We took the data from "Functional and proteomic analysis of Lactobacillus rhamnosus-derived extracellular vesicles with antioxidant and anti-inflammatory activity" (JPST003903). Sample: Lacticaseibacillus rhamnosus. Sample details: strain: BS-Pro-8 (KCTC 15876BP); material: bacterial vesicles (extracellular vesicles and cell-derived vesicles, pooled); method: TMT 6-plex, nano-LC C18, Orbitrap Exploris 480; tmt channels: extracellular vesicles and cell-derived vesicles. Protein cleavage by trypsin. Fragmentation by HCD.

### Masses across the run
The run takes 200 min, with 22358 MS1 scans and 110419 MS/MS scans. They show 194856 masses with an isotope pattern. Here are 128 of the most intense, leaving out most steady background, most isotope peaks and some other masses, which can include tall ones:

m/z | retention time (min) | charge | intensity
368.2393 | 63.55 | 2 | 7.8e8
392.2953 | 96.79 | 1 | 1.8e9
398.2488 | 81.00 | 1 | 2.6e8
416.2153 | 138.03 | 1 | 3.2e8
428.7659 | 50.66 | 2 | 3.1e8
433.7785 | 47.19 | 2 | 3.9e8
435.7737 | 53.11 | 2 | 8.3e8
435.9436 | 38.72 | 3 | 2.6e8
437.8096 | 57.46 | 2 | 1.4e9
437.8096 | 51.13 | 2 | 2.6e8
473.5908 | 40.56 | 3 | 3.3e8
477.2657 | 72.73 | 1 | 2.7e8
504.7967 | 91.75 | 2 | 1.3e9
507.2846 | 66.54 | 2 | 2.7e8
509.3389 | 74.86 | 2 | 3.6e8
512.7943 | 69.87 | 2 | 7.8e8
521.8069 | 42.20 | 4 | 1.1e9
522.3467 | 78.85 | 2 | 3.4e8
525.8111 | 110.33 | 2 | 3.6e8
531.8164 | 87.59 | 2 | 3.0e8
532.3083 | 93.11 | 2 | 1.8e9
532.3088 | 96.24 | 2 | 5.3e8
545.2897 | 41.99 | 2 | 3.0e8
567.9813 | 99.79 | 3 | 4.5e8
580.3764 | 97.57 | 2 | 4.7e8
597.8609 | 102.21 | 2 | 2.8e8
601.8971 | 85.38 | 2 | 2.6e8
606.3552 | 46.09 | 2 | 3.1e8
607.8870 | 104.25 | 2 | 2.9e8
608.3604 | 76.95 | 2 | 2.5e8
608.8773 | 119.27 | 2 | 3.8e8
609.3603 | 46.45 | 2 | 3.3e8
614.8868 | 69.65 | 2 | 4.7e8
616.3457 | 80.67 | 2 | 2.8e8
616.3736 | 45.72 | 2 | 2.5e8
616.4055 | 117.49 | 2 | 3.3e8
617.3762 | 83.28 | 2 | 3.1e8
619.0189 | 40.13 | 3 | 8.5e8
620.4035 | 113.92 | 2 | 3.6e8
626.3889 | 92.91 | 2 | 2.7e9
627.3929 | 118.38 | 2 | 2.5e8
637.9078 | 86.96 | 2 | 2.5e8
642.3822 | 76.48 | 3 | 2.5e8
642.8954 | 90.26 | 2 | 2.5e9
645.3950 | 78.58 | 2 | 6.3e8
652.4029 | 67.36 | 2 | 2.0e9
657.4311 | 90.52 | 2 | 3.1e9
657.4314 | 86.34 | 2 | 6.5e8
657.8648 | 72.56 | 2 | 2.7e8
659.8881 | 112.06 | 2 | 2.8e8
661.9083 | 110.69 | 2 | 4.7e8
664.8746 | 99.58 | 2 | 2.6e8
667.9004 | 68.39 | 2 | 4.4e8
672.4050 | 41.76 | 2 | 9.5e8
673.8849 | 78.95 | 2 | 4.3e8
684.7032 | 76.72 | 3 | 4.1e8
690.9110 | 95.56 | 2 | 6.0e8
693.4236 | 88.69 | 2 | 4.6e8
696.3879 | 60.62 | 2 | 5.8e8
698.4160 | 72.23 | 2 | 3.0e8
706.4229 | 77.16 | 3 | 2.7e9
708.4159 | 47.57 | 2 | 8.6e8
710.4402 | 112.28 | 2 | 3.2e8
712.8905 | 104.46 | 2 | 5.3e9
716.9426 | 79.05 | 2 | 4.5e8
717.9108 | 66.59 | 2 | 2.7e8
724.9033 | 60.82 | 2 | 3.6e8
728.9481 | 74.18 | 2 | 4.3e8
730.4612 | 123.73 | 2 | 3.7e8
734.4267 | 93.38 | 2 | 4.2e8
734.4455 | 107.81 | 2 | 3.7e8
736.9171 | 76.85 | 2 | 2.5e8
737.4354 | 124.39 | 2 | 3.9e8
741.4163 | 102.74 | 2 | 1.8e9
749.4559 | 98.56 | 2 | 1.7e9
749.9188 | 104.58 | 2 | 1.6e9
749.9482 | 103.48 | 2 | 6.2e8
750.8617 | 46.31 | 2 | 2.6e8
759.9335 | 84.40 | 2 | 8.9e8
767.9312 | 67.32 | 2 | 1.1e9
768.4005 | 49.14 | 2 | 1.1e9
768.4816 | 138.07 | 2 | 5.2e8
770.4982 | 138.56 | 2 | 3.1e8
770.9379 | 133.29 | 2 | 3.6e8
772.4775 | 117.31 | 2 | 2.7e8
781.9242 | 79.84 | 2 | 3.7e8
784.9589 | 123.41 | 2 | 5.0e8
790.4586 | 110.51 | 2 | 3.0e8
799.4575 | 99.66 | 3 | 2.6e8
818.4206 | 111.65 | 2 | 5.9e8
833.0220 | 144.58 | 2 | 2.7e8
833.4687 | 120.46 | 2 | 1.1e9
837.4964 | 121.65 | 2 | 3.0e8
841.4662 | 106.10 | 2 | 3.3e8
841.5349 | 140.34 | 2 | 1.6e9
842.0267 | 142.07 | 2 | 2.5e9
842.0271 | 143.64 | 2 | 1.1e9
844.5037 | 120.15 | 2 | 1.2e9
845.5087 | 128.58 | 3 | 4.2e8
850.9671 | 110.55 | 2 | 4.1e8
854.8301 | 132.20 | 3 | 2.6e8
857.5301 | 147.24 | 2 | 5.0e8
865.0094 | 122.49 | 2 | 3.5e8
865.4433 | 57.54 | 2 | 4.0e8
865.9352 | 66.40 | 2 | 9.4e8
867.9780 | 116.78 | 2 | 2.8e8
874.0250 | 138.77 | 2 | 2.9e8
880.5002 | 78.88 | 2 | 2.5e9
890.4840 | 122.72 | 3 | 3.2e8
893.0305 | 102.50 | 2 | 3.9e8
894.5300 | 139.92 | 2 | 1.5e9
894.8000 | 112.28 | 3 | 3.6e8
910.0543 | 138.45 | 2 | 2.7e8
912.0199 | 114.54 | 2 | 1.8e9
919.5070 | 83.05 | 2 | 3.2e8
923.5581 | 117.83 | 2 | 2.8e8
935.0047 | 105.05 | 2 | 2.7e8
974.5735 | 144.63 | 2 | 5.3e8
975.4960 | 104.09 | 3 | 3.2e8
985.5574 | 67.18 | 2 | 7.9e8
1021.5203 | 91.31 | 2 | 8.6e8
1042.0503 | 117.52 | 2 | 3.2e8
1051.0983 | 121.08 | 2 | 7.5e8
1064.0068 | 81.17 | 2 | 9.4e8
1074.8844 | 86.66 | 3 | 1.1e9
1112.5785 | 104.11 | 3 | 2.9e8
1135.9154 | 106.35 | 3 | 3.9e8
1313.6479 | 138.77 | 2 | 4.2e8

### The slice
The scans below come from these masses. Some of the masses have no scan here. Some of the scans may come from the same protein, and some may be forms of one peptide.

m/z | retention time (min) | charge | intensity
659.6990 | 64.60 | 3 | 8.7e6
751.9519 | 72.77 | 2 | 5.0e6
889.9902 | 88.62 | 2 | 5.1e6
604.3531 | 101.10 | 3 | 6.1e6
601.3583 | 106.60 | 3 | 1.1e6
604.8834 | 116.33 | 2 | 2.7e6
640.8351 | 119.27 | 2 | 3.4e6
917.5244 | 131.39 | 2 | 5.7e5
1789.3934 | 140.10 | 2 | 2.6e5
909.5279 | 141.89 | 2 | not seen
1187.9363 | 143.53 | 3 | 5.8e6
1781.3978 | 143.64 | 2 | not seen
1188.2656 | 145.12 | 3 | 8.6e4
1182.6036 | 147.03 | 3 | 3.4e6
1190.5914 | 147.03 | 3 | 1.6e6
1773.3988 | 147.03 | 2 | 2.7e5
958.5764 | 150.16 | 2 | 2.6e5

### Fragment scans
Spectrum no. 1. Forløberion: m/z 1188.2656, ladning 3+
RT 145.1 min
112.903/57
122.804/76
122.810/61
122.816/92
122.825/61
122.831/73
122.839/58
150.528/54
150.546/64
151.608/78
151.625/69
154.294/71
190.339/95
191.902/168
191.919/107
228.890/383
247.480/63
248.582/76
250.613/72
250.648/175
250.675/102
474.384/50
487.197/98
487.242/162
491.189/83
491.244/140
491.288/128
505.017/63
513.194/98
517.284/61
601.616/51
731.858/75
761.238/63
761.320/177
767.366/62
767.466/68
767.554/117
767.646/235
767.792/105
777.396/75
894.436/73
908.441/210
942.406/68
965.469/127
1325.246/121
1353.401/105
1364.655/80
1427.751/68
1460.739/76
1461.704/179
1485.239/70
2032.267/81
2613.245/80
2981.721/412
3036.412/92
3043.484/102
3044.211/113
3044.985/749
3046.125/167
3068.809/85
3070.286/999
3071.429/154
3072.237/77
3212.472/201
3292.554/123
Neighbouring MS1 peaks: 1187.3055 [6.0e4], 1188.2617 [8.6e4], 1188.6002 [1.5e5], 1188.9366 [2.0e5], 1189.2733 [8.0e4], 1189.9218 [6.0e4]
Assignment: (tmt)-SAEM(ox)IMGPQDDIATVALLPN(deam)EGPEDFQAK(tmt), 0.50; or (tmt)-SAEM(ox)IMGPQDDIATVALLPNEGPEDFQ(deam)AK(tmt), 0.10
Matched peaks (top candidate): 1364.66 is y10, 1461.70 is y11, 517.28 is b3, 777.40 is b5, 908.44 is b6, 965.47 is b7

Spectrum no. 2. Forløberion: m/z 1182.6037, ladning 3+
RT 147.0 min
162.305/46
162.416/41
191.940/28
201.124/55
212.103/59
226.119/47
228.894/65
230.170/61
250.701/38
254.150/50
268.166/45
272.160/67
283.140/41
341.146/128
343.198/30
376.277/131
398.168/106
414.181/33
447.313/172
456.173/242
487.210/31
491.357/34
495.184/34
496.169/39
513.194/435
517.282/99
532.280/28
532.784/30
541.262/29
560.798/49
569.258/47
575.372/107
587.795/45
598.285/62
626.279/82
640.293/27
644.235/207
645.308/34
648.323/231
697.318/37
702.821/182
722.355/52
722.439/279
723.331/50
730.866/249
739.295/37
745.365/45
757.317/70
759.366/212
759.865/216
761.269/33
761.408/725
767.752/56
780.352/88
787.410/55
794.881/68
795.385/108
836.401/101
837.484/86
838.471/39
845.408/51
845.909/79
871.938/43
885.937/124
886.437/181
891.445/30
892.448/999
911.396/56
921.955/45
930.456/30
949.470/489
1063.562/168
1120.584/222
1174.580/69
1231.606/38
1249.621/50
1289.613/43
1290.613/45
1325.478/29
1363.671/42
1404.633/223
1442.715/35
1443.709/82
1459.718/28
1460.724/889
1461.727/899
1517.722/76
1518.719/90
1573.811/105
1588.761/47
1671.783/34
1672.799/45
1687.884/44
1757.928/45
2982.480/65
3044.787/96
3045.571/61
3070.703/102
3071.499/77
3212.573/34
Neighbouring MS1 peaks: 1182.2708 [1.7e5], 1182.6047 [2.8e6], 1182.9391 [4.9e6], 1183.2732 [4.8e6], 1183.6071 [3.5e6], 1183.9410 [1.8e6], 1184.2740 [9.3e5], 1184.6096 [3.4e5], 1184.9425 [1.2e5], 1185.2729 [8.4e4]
Assignment: (tmt)-SAEMIMGPQDDIATVALLPNEGPEDFQAK(tmt), 0.99
Matched peaks: 376.28 is y1, 447.31 is y2, 575.37 is y3, 722.44 is y4, 1063.56 is y7, 532.28 is y7^2, 1120.58 is y8, 560.80 is y8^2, 1249.62 is y9, 1363.67 is y10, 1460.72 is y11, 730.87 is y11^2, 1573.81 is y12, 787.41 is y12^2, 1757.93 is y14, 517.28 is b3, 648.32 is b4, 761.41 is b5, 892.45 is b6, 949.47 is b7, 1174.58 is b9, 1289.61 is b10, 1404.63 is b11, 1517.72 is b12, 1588.76 is b13, 1442.72 is y11-H2O, 1443.71 is y11-NH3, 722.36 is y11-NH3^2, 3212.57 is y28-NH3, 1671.78 is b14-H2O, 201.12 is internal-TV, 212.10 is internal-PN, 226.12 is internal-PQ, 254.15 is internal-ATV-H2O, 272.16 is internal-ATV, 283.14 is internal-GPQ, 341.15 is internal-PQD, 343.20 is internal-ATVA, 398.17 is internal-GPQD, 414.18 is internal-MGPQ, 456.17 is internal-PQDD, 569.26 is internal-PQDDI, 640.29 is internal-PQDDIA, 230.17 is intact tag, 532.78 is y7^2+i, 1290.61 is b10+i, 1461.73 is y11+i, 1518.72 is b12+i, 1672.80 is b14-H2O+i

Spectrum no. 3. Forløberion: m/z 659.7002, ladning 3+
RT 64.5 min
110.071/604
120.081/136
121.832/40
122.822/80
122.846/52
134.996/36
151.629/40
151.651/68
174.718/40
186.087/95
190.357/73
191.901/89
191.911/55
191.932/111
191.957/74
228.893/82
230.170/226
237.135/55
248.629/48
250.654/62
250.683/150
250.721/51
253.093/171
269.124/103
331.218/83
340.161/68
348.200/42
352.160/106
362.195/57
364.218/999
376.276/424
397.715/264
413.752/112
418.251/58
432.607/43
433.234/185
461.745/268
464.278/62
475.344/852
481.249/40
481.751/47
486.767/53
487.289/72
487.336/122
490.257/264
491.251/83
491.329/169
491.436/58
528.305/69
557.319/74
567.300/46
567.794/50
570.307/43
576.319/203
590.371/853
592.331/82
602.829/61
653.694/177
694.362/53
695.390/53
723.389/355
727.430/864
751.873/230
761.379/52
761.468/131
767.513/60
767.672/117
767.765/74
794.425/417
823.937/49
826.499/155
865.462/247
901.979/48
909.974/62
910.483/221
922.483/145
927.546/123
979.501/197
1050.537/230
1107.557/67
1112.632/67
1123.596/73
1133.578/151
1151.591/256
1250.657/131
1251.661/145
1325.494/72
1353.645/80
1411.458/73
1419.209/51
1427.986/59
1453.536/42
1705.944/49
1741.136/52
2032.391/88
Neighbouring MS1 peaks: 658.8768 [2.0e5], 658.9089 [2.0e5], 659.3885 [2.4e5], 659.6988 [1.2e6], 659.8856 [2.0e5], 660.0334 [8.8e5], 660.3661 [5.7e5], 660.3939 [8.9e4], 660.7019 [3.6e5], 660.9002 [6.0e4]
Assignment: (tmt)-TSTGFAAGGATVHDVK(tmt), 0.99
Matched peaks: 376.28 is y1, 475.34 is y2, 590.37 is y3, 727.43 is y4, 364.22 is y4^2, 826.50 is y5, 413.75 is y5^2, 927.55 is y6, 464.28 is y6^2, 528.31 is y8^2, 1112.63 is y9, 592.33 is y10^2, 823.94 is y15^2, 331.22 is b1, 418.25 is b2, 576.32 is b4, 723.39 is b5, 794.43 is b6, 865.46 is b7, 922.48 is b8, 979.50 is b9, 1050.54 is b10, 1151.59 is b11, 1250.66 is b12, 694.36 is b13^2, 751.87 is b14^2, 1133.58 is b11-H2O, 695.39 is a5, 1123.60 is a11, 653.69 is parent-H2O^3, 186.09 is internal-AGG, 237.14 is internal-VH, 253.09 is internal-HD, 352.16 is internal-VHD, 110.07 is imm H, 120.08 is imm F, 230.17 is intact tag, 1251.66 is b12+i

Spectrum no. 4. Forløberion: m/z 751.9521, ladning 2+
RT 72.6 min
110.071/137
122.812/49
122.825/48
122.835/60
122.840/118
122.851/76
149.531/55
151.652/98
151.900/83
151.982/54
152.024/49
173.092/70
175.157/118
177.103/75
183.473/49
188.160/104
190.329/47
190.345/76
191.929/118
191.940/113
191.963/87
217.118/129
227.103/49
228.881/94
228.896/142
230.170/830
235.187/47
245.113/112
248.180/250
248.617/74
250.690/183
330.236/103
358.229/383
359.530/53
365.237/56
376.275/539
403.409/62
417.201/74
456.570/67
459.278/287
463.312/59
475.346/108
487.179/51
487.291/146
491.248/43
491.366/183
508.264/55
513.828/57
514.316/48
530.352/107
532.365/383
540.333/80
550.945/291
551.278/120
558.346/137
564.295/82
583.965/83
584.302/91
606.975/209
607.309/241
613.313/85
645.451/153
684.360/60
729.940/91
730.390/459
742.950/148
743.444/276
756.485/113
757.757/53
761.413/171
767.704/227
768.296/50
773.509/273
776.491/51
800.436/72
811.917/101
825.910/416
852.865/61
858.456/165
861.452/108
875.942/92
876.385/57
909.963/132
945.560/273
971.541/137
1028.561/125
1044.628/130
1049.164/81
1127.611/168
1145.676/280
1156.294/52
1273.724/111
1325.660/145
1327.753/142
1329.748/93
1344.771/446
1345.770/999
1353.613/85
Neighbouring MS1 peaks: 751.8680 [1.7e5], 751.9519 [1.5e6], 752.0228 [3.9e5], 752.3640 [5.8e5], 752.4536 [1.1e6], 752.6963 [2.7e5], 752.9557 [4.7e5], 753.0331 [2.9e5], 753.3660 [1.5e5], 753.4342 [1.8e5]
Assignment: (tmt)-QTVGDQLGVK(tmt), 0.99
Matched peaks: 376.28 is y1, 475.35 is y2, 532.37 is y3, 645.45 is y4, 773.51 is y5, 945.56 is y7, 1044.63 is y8, 1145.68 is y9, 358.23 is b1, 459.28 is b2, 558.35 is b3, 730.39 is b5, 858.46 is b6, 971.54 is b7, 1028.56 is b8, 756.49 is y5-NH3, 540.33 is b3-H2O, 330.24 is a1, 530.35 is a3, 742.95 is parent-H2O^2, 743.44 is parent-NH3^2, 230.17 is intact tag

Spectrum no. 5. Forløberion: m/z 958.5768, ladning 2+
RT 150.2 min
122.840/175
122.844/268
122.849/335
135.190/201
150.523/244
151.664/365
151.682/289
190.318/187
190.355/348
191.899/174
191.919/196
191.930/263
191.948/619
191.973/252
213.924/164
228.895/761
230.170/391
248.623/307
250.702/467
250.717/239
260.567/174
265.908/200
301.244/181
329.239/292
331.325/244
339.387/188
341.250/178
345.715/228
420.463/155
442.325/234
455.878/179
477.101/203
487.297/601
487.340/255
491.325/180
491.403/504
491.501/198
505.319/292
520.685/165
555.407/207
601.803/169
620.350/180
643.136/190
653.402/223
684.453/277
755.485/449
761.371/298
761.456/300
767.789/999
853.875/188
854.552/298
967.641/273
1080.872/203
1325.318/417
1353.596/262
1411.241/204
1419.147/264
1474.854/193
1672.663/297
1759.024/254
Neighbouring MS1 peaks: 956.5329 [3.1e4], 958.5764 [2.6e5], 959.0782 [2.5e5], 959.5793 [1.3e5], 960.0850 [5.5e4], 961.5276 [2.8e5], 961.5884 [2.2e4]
Assignment: (tmt)-VIIEAVLLTDDEK(tmt), 0.99
Matched peaks: 505.32 is y2, 620.35 is y3, 329.24 is b1, 442.33 is b2, 555.41 is b3, 684.45 is b4, 755.49 is b5, 854.55 is b6, 967.64 is b7, 301.24 is a1, 230.17 is intact tag

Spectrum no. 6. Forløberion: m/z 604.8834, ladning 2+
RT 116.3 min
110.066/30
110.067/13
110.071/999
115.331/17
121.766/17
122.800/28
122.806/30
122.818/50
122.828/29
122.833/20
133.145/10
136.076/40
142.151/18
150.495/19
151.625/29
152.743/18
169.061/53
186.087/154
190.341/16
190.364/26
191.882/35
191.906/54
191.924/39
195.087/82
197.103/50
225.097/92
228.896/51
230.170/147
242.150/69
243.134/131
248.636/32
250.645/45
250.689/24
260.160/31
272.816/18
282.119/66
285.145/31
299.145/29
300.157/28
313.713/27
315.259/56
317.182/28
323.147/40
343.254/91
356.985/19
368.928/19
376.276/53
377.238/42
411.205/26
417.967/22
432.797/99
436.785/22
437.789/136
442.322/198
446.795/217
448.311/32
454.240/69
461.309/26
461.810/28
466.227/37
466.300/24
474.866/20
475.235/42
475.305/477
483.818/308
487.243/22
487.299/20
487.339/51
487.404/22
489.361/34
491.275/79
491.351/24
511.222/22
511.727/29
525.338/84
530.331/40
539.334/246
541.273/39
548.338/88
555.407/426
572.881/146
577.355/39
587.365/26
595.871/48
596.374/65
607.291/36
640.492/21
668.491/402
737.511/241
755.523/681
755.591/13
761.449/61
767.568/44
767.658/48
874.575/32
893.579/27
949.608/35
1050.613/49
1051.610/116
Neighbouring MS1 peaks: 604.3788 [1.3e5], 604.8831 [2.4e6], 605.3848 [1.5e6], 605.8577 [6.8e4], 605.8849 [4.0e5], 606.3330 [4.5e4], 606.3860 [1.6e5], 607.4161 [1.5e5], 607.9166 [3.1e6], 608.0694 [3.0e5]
Assignment: (tmt)-LVLISHGQL, 0.99
Matched peaks: 260.16 is y2, 317.18 is y3, 454.24 is y4, 541.27 is y5, 343.25 is b1, 442.32 is b2, 555.41 is b3, 668.49 is b4, 755.52 is b5, 446.80 is b6^2, 949.61 is b7, 475.31 is b7^2, 539.33 is b8^2, 242.15 is y2-H2O, 243.13 is y2-NH3, 300.16 is y3-NH3, 737.51 is b5-H2O, 874.58 is b6-H2O, 437.79 is b6-H2O^2, 466.30 is b7-H2O^2, 530.33 is b8-H2O^2, 315.26 is a1, 640.49 is a4, 595.87 is parent-H2O^2, 596.37 is parent-NH3^2, 186.09 is internal-GQ, 195.09 is internal-HG, 197.10 is internal-SH-CO, 225.10 is internal-SH, 282.12 is internal-SHG, 323.15 is internal-HGQ, 110.07 is imm H, 230.17 is intact tag

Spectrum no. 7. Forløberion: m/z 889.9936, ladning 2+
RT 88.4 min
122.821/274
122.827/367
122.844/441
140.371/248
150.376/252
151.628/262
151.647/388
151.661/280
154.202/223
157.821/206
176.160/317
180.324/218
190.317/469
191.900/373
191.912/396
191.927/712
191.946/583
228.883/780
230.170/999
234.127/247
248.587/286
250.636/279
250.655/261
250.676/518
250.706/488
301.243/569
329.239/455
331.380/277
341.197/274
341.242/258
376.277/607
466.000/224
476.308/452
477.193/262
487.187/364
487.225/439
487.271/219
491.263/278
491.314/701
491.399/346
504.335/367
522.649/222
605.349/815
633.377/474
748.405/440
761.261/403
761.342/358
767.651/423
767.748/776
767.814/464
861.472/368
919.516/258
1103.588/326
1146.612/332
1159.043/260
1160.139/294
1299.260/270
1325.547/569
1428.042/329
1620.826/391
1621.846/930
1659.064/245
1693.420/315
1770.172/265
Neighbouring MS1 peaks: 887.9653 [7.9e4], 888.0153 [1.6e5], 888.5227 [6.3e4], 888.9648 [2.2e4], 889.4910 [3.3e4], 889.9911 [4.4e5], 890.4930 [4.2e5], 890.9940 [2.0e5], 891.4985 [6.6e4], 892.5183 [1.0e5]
Assignment: (tmt)-VFEAGQAVDEGAK(tmt), 0.99
Matched peaks: 376.28 is y1, 504.34 is y3, 633.38 is y4, 748.41 is y5, 1103.59 is y9, 329.24 is b1, 476.31 is b2, 605.35 is b3, 861.47 is b6, 301.24 is a1, 230.17 is intact tag

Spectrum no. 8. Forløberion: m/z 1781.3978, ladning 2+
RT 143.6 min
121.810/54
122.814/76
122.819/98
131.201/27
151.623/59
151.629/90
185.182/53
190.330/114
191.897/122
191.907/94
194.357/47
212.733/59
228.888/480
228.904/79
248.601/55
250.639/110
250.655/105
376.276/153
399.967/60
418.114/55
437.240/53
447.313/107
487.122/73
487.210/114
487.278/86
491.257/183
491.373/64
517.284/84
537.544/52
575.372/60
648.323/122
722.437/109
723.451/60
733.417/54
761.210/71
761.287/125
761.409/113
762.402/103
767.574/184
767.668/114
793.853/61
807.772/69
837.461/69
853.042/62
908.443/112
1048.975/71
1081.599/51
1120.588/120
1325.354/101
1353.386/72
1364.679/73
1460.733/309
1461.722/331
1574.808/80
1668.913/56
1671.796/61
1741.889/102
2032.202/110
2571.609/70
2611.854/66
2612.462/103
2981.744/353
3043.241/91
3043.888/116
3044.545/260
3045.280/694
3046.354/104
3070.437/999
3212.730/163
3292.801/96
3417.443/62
Compared with scan 2, the neutral mass is about 15.99 Da heavier. Shared peaks include scan 2's b4, b5, y1, y2, y3, y4, y8 and y11. Moved by the same mass: scan 2's b6 to 908.44.
Assignment: (tmt)-SAEMIM(ox)GPQDDIATVALLPNEGPEDFQAK(tmt), 0.90
Matched peaks: 376.28 is y1, 447.31 is y2, 575.37 is y3, 722.44 is y4, 837.46 is y5, 1120.59 is y8, 1460.73 is y11, 517.28 is b3, 648.32 is b4, 761.41 is b5, 908.44 is b6, 733.42 is a5

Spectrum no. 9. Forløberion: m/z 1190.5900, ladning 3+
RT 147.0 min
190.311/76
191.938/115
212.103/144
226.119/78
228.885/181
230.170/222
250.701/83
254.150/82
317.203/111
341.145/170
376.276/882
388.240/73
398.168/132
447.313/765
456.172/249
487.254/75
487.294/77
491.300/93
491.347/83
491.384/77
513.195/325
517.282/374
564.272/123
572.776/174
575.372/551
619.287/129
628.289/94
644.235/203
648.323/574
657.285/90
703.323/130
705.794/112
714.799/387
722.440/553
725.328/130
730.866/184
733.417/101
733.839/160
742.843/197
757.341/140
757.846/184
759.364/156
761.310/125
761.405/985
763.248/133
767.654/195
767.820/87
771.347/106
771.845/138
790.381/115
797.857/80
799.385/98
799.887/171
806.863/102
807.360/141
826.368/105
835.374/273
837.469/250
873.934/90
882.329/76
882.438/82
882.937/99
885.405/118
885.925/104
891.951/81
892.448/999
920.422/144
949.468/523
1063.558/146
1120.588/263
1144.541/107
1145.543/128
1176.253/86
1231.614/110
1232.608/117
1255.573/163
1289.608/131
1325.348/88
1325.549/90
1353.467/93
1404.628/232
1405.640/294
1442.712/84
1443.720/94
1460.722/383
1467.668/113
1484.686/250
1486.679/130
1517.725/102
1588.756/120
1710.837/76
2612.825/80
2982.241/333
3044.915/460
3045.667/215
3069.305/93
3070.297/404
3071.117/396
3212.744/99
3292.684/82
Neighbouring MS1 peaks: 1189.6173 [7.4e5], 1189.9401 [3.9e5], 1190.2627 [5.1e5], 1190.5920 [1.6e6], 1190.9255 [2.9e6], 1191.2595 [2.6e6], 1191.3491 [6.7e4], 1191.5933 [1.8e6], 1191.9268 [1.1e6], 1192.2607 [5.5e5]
Compared with scan 2, this peptide measures about 23.96 Da heavier. The peaks in common include scan 2's b12, b13, y1, y2, y3, y4, y7 and y8. Shifted by that mass, divided by the ion's charge: scan 2's y11 to 1484.69, y11^2 to 742.84, y12^2 to 799.39.
Assignment: (tmt)-SAEMIMGPQDDIATVALLPNEGPEDFQAK(tmt), carrying an aluminium ion in place of three protons (+23.958 Da) at an undetermined site, 0.90
Matched peaks: 376.28 is y1, 447.31 is y2, 575.37 is y3, 722.44 is y4, 837.47 is y5, 1063.56 is y7, 1120.59 is y8, 1484.69 is y11, 742.84 is y11^2, 799.39 is y12^2, 1710.84 is y13, 317.20 is b1, 388.24 is b2, 517.28 is b3, 648.32 is b4, 761.41 is b5, 892.45 is b6, 949.47 is b7, 1289.61 is b10, 1404.63 is b11, 1517.73 is b12, 1588.76 is b13, 1255.57 is y9-H2O, 628.29 is y9-H2O^2, 1467.67 is y11-NH3, 733.84 is y11-H2O^2, 790.38 is y12-H2O^2, 882.44 is y14-H2O^2, 882.94 is y14-NH3^2, 733.42 is a5, 212.10 is internal-PN, 226.12 is internal-PQ, 341.15 is internal-PQD, 398.17 is internal-GPQD, 456.17 is internal-PQDD, 230.17 is intact tag, 799.89 is y12^2+i, 1405.64 is b11+i

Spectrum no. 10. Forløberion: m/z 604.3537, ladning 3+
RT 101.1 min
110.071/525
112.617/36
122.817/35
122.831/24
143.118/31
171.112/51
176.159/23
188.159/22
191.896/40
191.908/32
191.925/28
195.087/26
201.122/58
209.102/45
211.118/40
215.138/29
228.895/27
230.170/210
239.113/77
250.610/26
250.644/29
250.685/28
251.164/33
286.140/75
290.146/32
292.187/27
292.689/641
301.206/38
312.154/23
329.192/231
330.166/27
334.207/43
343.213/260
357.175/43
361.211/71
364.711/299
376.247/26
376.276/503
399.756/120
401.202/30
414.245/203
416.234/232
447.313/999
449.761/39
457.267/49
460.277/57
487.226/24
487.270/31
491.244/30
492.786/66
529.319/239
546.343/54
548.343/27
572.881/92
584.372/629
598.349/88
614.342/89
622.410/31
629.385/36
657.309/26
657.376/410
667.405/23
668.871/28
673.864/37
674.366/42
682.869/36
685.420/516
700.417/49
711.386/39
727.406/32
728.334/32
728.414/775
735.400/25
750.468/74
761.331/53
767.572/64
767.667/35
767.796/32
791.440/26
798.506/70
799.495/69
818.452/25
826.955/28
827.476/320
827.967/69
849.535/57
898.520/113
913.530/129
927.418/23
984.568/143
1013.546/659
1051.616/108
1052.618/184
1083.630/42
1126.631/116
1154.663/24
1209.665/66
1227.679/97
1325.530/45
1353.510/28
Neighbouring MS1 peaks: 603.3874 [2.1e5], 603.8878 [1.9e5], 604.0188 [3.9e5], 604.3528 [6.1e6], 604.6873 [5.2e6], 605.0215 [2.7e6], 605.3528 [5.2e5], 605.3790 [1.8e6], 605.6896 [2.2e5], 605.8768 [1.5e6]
Assignment: (tmt)-ADIQAVADITHAK(tmt), 0.99
Matched peaks: 376.28 is y1, 447.31 is y2, 584.37 is y3, 292.69 is y3^2, 685.42 is y4, 343.21 is y4^2, 798.51 is y5, 399.76 is y5^2, 913.53 is y6, 457.27 is y6^2, 984.57 is y7, 492.79 is y7^2, 1083.63 is y8, 1154.66 is y9, 301.21 is b1, 416.23 is b2, 529.32 is b3, 657.38 is b4, 728.41 is b5, 827.48 is b6, 898.52 is b7, 1013.55 is b8, 1126.63 is b9, 1227.68 is b10, 682.87 is b11^2, 667.41 is y4-H2O, 334.21 is y4-H2O^2, 711.39 is b5-NH3, 1209.67 is b10-H2O, 673.86 is b11-H2O^2, 674.37 is b11-NH3^2, 629.39 is a4, 700.42 is a5, 598.35 is parent-H2O^3, 143.12 is internal-AV-CO, 171.11 is internal-AV, 209.10 is internal-HA, 211.12 is internal-TH-CO, 215.14 is internal-IT, 239.11 is internal-TH, 286.14 is internal-VAD, 312.15 is internal-DIT-H2O, 330.17 is internal-DIT, 357.18 is internal-DIQ, 401.20 is internal-ADIT, 110.07 is imm H, 230.17 is intact tag

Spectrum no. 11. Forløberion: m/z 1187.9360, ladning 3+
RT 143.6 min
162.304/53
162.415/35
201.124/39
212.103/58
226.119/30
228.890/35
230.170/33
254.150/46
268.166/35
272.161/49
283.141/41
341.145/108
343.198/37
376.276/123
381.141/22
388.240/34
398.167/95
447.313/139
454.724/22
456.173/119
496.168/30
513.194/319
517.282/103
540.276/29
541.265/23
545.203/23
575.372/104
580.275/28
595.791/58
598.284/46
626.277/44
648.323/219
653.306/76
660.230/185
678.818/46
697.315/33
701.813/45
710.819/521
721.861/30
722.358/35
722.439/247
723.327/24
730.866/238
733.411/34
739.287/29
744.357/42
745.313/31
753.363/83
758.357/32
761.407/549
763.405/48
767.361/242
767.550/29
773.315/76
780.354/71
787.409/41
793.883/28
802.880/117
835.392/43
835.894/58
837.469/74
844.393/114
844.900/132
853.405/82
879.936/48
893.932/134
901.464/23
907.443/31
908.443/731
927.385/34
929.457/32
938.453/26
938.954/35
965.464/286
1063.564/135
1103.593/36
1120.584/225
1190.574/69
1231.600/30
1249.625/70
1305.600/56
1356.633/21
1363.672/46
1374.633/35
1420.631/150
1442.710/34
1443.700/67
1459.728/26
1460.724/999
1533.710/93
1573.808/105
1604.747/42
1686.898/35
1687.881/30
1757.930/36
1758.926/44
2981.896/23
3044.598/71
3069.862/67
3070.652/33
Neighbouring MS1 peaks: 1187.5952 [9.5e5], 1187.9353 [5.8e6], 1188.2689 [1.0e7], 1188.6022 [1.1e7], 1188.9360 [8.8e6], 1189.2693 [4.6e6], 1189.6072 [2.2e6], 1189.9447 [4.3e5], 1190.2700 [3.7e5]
Same neutral mass as scan 8, at another charge and at about the same time. The peaks in common include scan 8's b6, y1, y2, y3, y4, y5, y8 and y11.
Assignment: (tmt)-SAEMIM(ox)GPQDDIATVALLPNEGPEDFQAK(tmt), 0.99
Matched peaks: 376.28 is y1, 447.31 is y2, 575.37 is y3, 722.44 is y4, 837.47 is y5, 1063.56 is y7, 1120.58 is y8, 1249.63 is y9, 1363.67 is y10, 1460.72 is y11, 730.87 is y11^2, 1573.81 is y12, 787.41 is y12^2, 1686.90 is y13, 1757.93 is y14, 388.24 is b2, 517.28 is b3, 648.32 is b4, 761.41 is b5, 908.44 is b6, 965.46 is b7, 1190.57 is b9, 1305.60 is b10, 1420.63 is b11, 1533.71 is b12, 1604.75 is b13, 1442.71 is y11-H2O, 1443.70 is y11-NH3, 721.86 is y11-H2O^2, 722.36 is y11-NH3^2, 901.46 is b7-CH4SO, 1356.63 is b11-CH4SO, 733.41 is a5, 201.12 is internal-TV, 212.10 is internal-PN, 226.12 is internal-PQ, 254.15 is internal-ATV-H2O, 272.16 is internal-ATV, 283.14 is internal-GPQ, 341.15 is internal-PQD, 343.20 is internal-ATVA, 398.17 is internal-GPQD, 456.17 is internal-PQDD, 230.17 is intact tag, 1758.93 is y14+i

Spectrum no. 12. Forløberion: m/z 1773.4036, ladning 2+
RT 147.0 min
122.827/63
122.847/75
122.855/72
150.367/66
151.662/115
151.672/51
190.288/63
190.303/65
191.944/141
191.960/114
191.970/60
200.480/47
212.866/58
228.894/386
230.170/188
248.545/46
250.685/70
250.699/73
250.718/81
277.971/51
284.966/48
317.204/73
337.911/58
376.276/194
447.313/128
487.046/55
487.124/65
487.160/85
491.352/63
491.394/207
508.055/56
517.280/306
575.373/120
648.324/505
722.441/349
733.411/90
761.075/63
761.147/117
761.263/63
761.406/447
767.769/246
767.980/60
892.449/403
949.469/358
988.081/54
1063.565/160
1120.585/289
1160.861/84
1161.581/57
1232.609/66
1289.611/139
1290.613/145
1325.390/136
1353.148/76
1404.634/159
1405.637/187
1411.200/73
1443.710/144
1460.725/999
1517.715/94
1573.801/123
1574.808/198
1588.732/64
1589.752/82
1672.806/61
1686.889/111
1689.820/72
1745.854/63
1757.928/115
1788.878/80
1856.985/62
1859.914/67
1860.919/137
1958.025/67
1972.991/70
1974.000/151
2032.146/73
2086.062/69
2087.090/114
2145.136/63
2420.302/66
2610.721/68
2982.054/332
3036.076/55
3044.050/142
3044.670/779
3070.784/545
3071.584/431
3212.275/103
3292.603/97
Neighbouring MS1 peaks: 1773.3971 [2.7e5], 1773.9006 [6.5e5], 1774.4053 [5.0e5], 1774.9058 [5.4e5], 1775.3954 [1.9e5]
The same neutral mass as scan 2, in a different charge state and at about the same time. The peaks in common include that scan's y2, y3, y4, y7, y8, y11, y12 and y14.
Assignment: (tmt)-SAEMIMGPQDDIATVALLPNEGPEDFQAK(tmt), 0.99
Matched peaks: 376.28 is y1, 447.31 is y2, 575.37 is y3, 722.44 is y4, 1063.57 is y7, 1120.59 is y8, 1460.73 is y11, 1573.80 is y12, 1686.89 is y13, 1757.93 is y14, 1856.99 is y15, 1958.03 is y16, 317.20 is b1, 517.28 is b3, 648.32 is b4, 761.41 is b5, 892.45 is b6, 949.47 is b7, 1289.61 is b10, 1404.63 is b11, 1517.72 is b12, 1689.82 is b14, 1788.88 is b15, 1859.91 is b16, 1972.99 is b17, 2086.06 is b18, 1232.61 is y9-NH3, 1443.71 is y11-NH3, 733.41 is a5, 230.17 is intact tag, 1290.61 is b10+i, 1405.64 is b11+i, 1574.81 is y12+i, 1860.92 is b16+i, 1974.00 is b17+i

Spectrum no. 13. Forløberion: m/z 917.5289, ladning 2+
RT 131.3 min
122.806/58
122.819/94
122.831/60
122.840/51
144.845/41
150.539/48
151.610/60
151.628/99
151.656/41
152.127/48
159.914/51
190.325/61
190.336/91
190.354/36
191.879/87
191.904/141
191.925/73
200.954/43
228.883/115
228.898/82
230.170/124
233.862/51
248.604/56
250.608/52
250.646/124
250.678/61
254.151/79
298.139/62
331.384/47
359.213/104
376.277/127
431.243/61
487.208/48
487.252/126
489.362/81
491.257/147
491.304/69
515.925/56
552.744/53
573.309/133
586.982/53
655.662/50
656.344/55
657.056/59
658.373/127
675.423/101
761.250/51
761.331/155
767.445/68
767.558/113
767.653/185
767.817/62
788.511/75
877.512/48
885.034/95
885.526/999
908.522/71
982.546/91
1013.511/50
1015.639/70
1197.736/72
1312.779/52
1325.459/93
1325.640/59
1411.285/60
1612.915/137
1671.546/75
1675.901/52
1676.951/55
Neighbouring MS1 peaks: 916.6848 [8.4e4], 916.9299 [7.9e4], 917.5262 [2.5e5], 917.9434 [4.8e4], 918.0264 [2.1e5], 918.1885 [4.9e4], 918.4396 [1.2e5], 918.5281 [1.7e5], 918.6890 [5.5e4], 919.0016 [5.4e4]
Assignment: (tmt)-EVDM(ox)VLNIGELK(tmt), 0.80
Matched peaks: 376.28 is y1, 489.36 is y2, 675.42 is y4, 788.51 is y5, 1015.64 is y7, 359.21 is b1, 573.31 is b3, 885.53 is y6-NH3, 1312.78 is y10-CH4SO, 656.34 is b4-CH4SO, 982.55 is b7-CH4SO, 908.52 is parent-H2O^2, 230.17 is intact tag

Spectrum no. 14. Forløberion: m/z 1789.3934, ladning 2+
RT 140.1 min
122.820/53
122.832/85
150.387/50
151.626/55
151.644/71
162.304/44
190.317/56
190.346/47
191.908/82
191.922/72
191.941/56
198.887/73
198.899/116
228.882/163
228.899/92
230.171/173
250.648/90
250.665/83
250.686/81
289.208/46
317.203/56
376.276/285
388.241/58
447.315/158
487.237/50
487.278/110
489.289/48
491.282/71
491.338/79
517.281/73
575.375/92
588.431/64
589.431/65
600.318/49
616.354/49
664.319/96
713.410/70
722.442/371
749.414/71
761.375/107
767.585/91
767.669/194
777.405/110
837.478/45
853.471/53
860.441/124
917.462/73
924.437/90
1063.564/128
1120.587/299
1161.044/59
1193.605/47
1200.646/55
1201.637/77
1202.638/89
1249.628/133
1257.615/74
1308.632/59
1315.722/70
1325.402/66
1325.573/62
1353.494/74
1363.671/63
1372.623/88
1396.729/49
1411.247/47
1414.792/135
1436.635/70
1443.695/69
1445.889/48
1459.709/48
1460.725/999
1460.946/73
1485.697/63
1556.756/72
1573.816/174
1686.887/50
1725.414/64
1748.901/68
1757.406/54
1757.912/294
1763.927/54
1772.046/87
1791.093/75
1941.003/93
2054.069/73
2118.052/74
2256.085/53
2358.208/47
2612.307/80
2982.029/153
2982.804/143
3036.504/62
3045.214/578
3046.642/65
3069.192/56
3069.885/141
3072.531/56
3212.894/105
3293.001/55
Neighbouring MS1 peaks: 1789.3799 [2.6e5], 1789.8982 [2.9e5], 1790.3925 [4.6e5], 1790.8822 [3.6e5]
Relative to scan 11, the neutral mass is about 15.99 Da heavier. Recurring here: scan 11's y7, y8, y9, y10, y11, y12, y13 and y14. Moved by the same mass: scan 11's b4 to 664.32, b5 to 777.41, b6 to 924.44, b11 to 1436.64.
Assignment: (tmt)-SAEM(ox)IM(ox)GPQDDIATVALLPNEGPEDFQAK(tmt), 0.99
Matched peaks: 376.28 is y1, 447.32 is y2, 575.38 is y3, 722.44 is y4, 837.48 is y5, 1063.56 is y7, 1120.59 is y8, 1249.63 is y9, 1363.67 is y10, 1460.73 is y11, 1573.82 is y12, 1686.89 is y13, 1757.91 is y14, 317.20 is b1, 388.24 is b2, 517.28 is b3, 664.32 is b4, 777.41 is b5, 924.44 is b6, 1436.64 is b11, 2118.05 is b18, 2612.31 is b23, 1443.70 is y11-NH3, 1941.00 is y16-NH3, 600.32 is b4-CH4SO, 713.41 is b5-CH4SO, 860.44 is b6-CH4SO, 917.46 is b7-CH4SO, 1372.62 is b11-CH4SO, 1556.76 is b13-CH4SO, 2054.07 is b18-CH4SO, 289.21 is a1, 489.29 is a3, 1757.41 is parent-CH4SO^2, 230.17 is intact tag

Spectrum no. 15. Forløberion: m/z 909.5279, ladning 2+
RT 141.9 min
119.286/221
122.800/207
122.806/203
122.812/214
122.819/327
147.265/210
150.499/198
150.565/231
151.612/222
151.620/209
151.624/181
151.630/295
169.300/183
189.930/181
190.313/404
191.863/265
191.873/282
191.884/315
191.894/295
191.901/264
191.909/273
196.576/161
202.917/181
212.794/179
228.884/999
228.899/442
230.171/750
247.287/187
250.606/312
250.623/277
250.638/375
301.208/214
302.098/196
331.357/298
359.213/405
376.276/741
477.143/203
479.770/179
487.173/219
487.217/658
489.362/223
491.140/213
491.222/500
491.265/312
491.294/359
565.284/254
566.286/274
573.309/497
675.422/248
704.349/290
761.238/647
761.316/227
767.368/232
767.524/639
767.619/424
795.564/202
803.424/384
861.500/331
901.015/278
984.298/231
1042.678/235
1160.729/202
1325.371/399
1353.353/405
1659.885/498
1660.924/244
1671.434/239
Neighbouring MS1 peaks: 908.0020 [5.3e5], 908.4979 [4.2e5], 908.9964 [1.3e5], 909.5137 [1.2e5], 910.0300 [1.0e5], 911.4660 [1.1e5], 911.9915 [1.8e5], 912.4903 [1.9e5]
Assignment: (tmt)-EVDMVLNIGELK(tmt), 0.90
Matched peaks: 376.28 is y1, 489.36 is y2, 675.42 is y4, 359.21 is b1, 573.31 is b3, 704.35 is b4, 803.42 is b5, 901.02 is parent-NH3^2, 230.17 is intact tag

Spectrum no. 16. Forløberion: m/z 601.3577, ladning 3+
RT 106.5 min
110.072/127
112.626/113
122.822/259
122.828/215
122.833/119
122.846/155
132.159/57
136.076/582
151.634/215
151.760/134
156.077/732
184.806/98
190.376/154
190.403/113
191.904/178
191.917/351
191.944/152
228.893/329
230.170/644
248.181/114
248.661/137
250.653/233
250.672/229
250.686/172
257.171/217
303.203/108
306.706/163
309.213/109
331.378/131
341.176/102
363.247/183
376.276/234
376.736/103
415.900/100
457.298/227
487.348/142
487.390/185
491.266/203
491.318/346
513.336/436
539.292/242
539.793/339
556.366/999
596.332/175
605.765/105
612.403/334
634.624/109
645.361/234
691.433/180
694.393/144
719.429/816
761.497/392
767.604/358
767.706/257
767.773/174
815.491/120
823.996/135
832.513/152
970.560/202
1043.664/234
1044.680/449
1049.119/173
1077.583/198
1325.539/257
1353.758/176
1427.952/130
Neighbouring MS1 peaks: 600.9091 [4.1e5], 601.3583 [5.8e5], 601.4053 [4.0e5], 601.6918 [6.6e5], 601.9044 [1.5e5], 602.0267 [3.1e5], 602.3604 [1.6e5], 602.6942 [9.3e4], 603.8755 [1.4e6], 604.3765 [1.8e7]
Assignment: (tmt)-SGVVYINDIVK(tmt)H, 0.90
Matched peaks: 156.08 is y1, 513.34 is y2, 257.17 is y2^2, 612.40 is y3, 306.71 is y3^2, 363.25 is y4^2, 1077.58 is b8, 824.00 is b11^2, 248.66 is y2-NH3^2, 815.49 is b11-NH3^2, 110.07 is imm H, 136.08 is imm Y, 230.17 is intact tag

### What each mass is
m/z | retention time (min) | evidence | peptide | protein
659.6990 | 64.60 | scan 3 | (tmt)-TSTGFAAGGATVHDVK(tmt) | deoC1
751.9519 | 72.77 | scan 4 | (tmt)-QTVGDQLGVK(tmt) | deoC1
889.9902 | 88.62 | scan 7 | (tmt)-VFEAGQAVDEGAK(tmt) | deoC1
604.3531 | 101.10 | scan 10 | (tmt)-ADIQAVADITHAK(tmt) | deoC1
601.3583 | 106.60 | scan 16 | (tmt)-SGVVYINDIVK(tmt)H | a variant or close relative of PTS fructose transporter subunit IIA (A0A5P5Z9H6)
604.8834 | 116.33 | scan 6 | (tmt)-LVLISHGQL | PTS fructose transporter subunit IIA (A0A5P5Z9H6)
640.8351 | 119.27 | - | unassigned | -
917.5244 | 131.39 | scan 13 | (tmt)-EVDM(ox)VLNIGELK(tmt) (uncertain) | deoC1, if the peptide is right
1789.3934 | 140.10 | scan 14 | (tmt)-SAEM(ox)IM(ox)GPQDDIATVALLPNEGPEDFQAK(tmt) | PTS fructose transporter subunit IIA (A0A5P5Z9H6)
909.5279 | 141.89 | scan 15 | (tmt)-EVDMVLNIGELK(tmt) | deoC1
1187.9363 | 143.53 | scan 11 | (tmt)-SAEMIM(ox)GPQDDIATVALLPNEGPEDFQAK(tmt) | PTS fructose transporter subunit IIA (A0A5P5Z9H6)
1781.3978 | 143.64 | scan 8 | (tmt)-SAEMIM(ox)GPQDDIATVALLPNEGPEDFQAK(tmt) | PTS fructose transporter subunit IIA (A0A5P5Z9H6)
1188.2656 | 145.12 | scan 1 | (tmt)-SAEM(ox)IMGPQDDIATVALLPN(deam)EGPEDFQAK(tmt) (uncertain) | PTS fructose transporter subunit IIA (A0A5P5Z9H6), if the peptide is right
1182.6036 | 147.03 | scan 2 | (tmt)-SAEMIMGPQDDIATVALLPNEGPEDFQAK(tmt) | PTS fructose transporter subunit IIA (A0A5P5Z9H6)
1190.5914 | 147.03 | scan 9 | (tmt)-SAEMIMGPQDDIATVALLPNEGPEDFQAK(tmt) with an aluminium ion in place of three protons (+23.958 Da); the site is not settled | PTS fructose transporter subunit IIA (A0A5P5Z9H6)
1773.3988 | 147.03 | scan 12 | (tmt)-SAEMIMGPQDDIATVALLPNEGPEDFQAK(tmt) | PTS fructose transporter subunit IIA (A0A5P5Z9H6)
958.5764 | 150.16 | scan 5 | (tmt)-VIIEAVLLTDDEK(tmt) | deoC1

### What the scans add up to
- Scans 2, 6, 8, 9, 11, 12, 14 and 16: 3 peptides of PTS fructose transporter subunit IIA (BWR10_01640, A0A5P5Z9H6) or of its close relatives. Scan 1 may belong here too.
- Scans 3, 4, 5, 7, 10 and 15: 6 peptides of Deoxyribose-phosphate aldolase (deoC1, A0A6N3AS87). These scans cover residues 133-157, 166-178, 184-196, 213-228 and 232-241 of its 278 residues. Scan 13 may belong here too.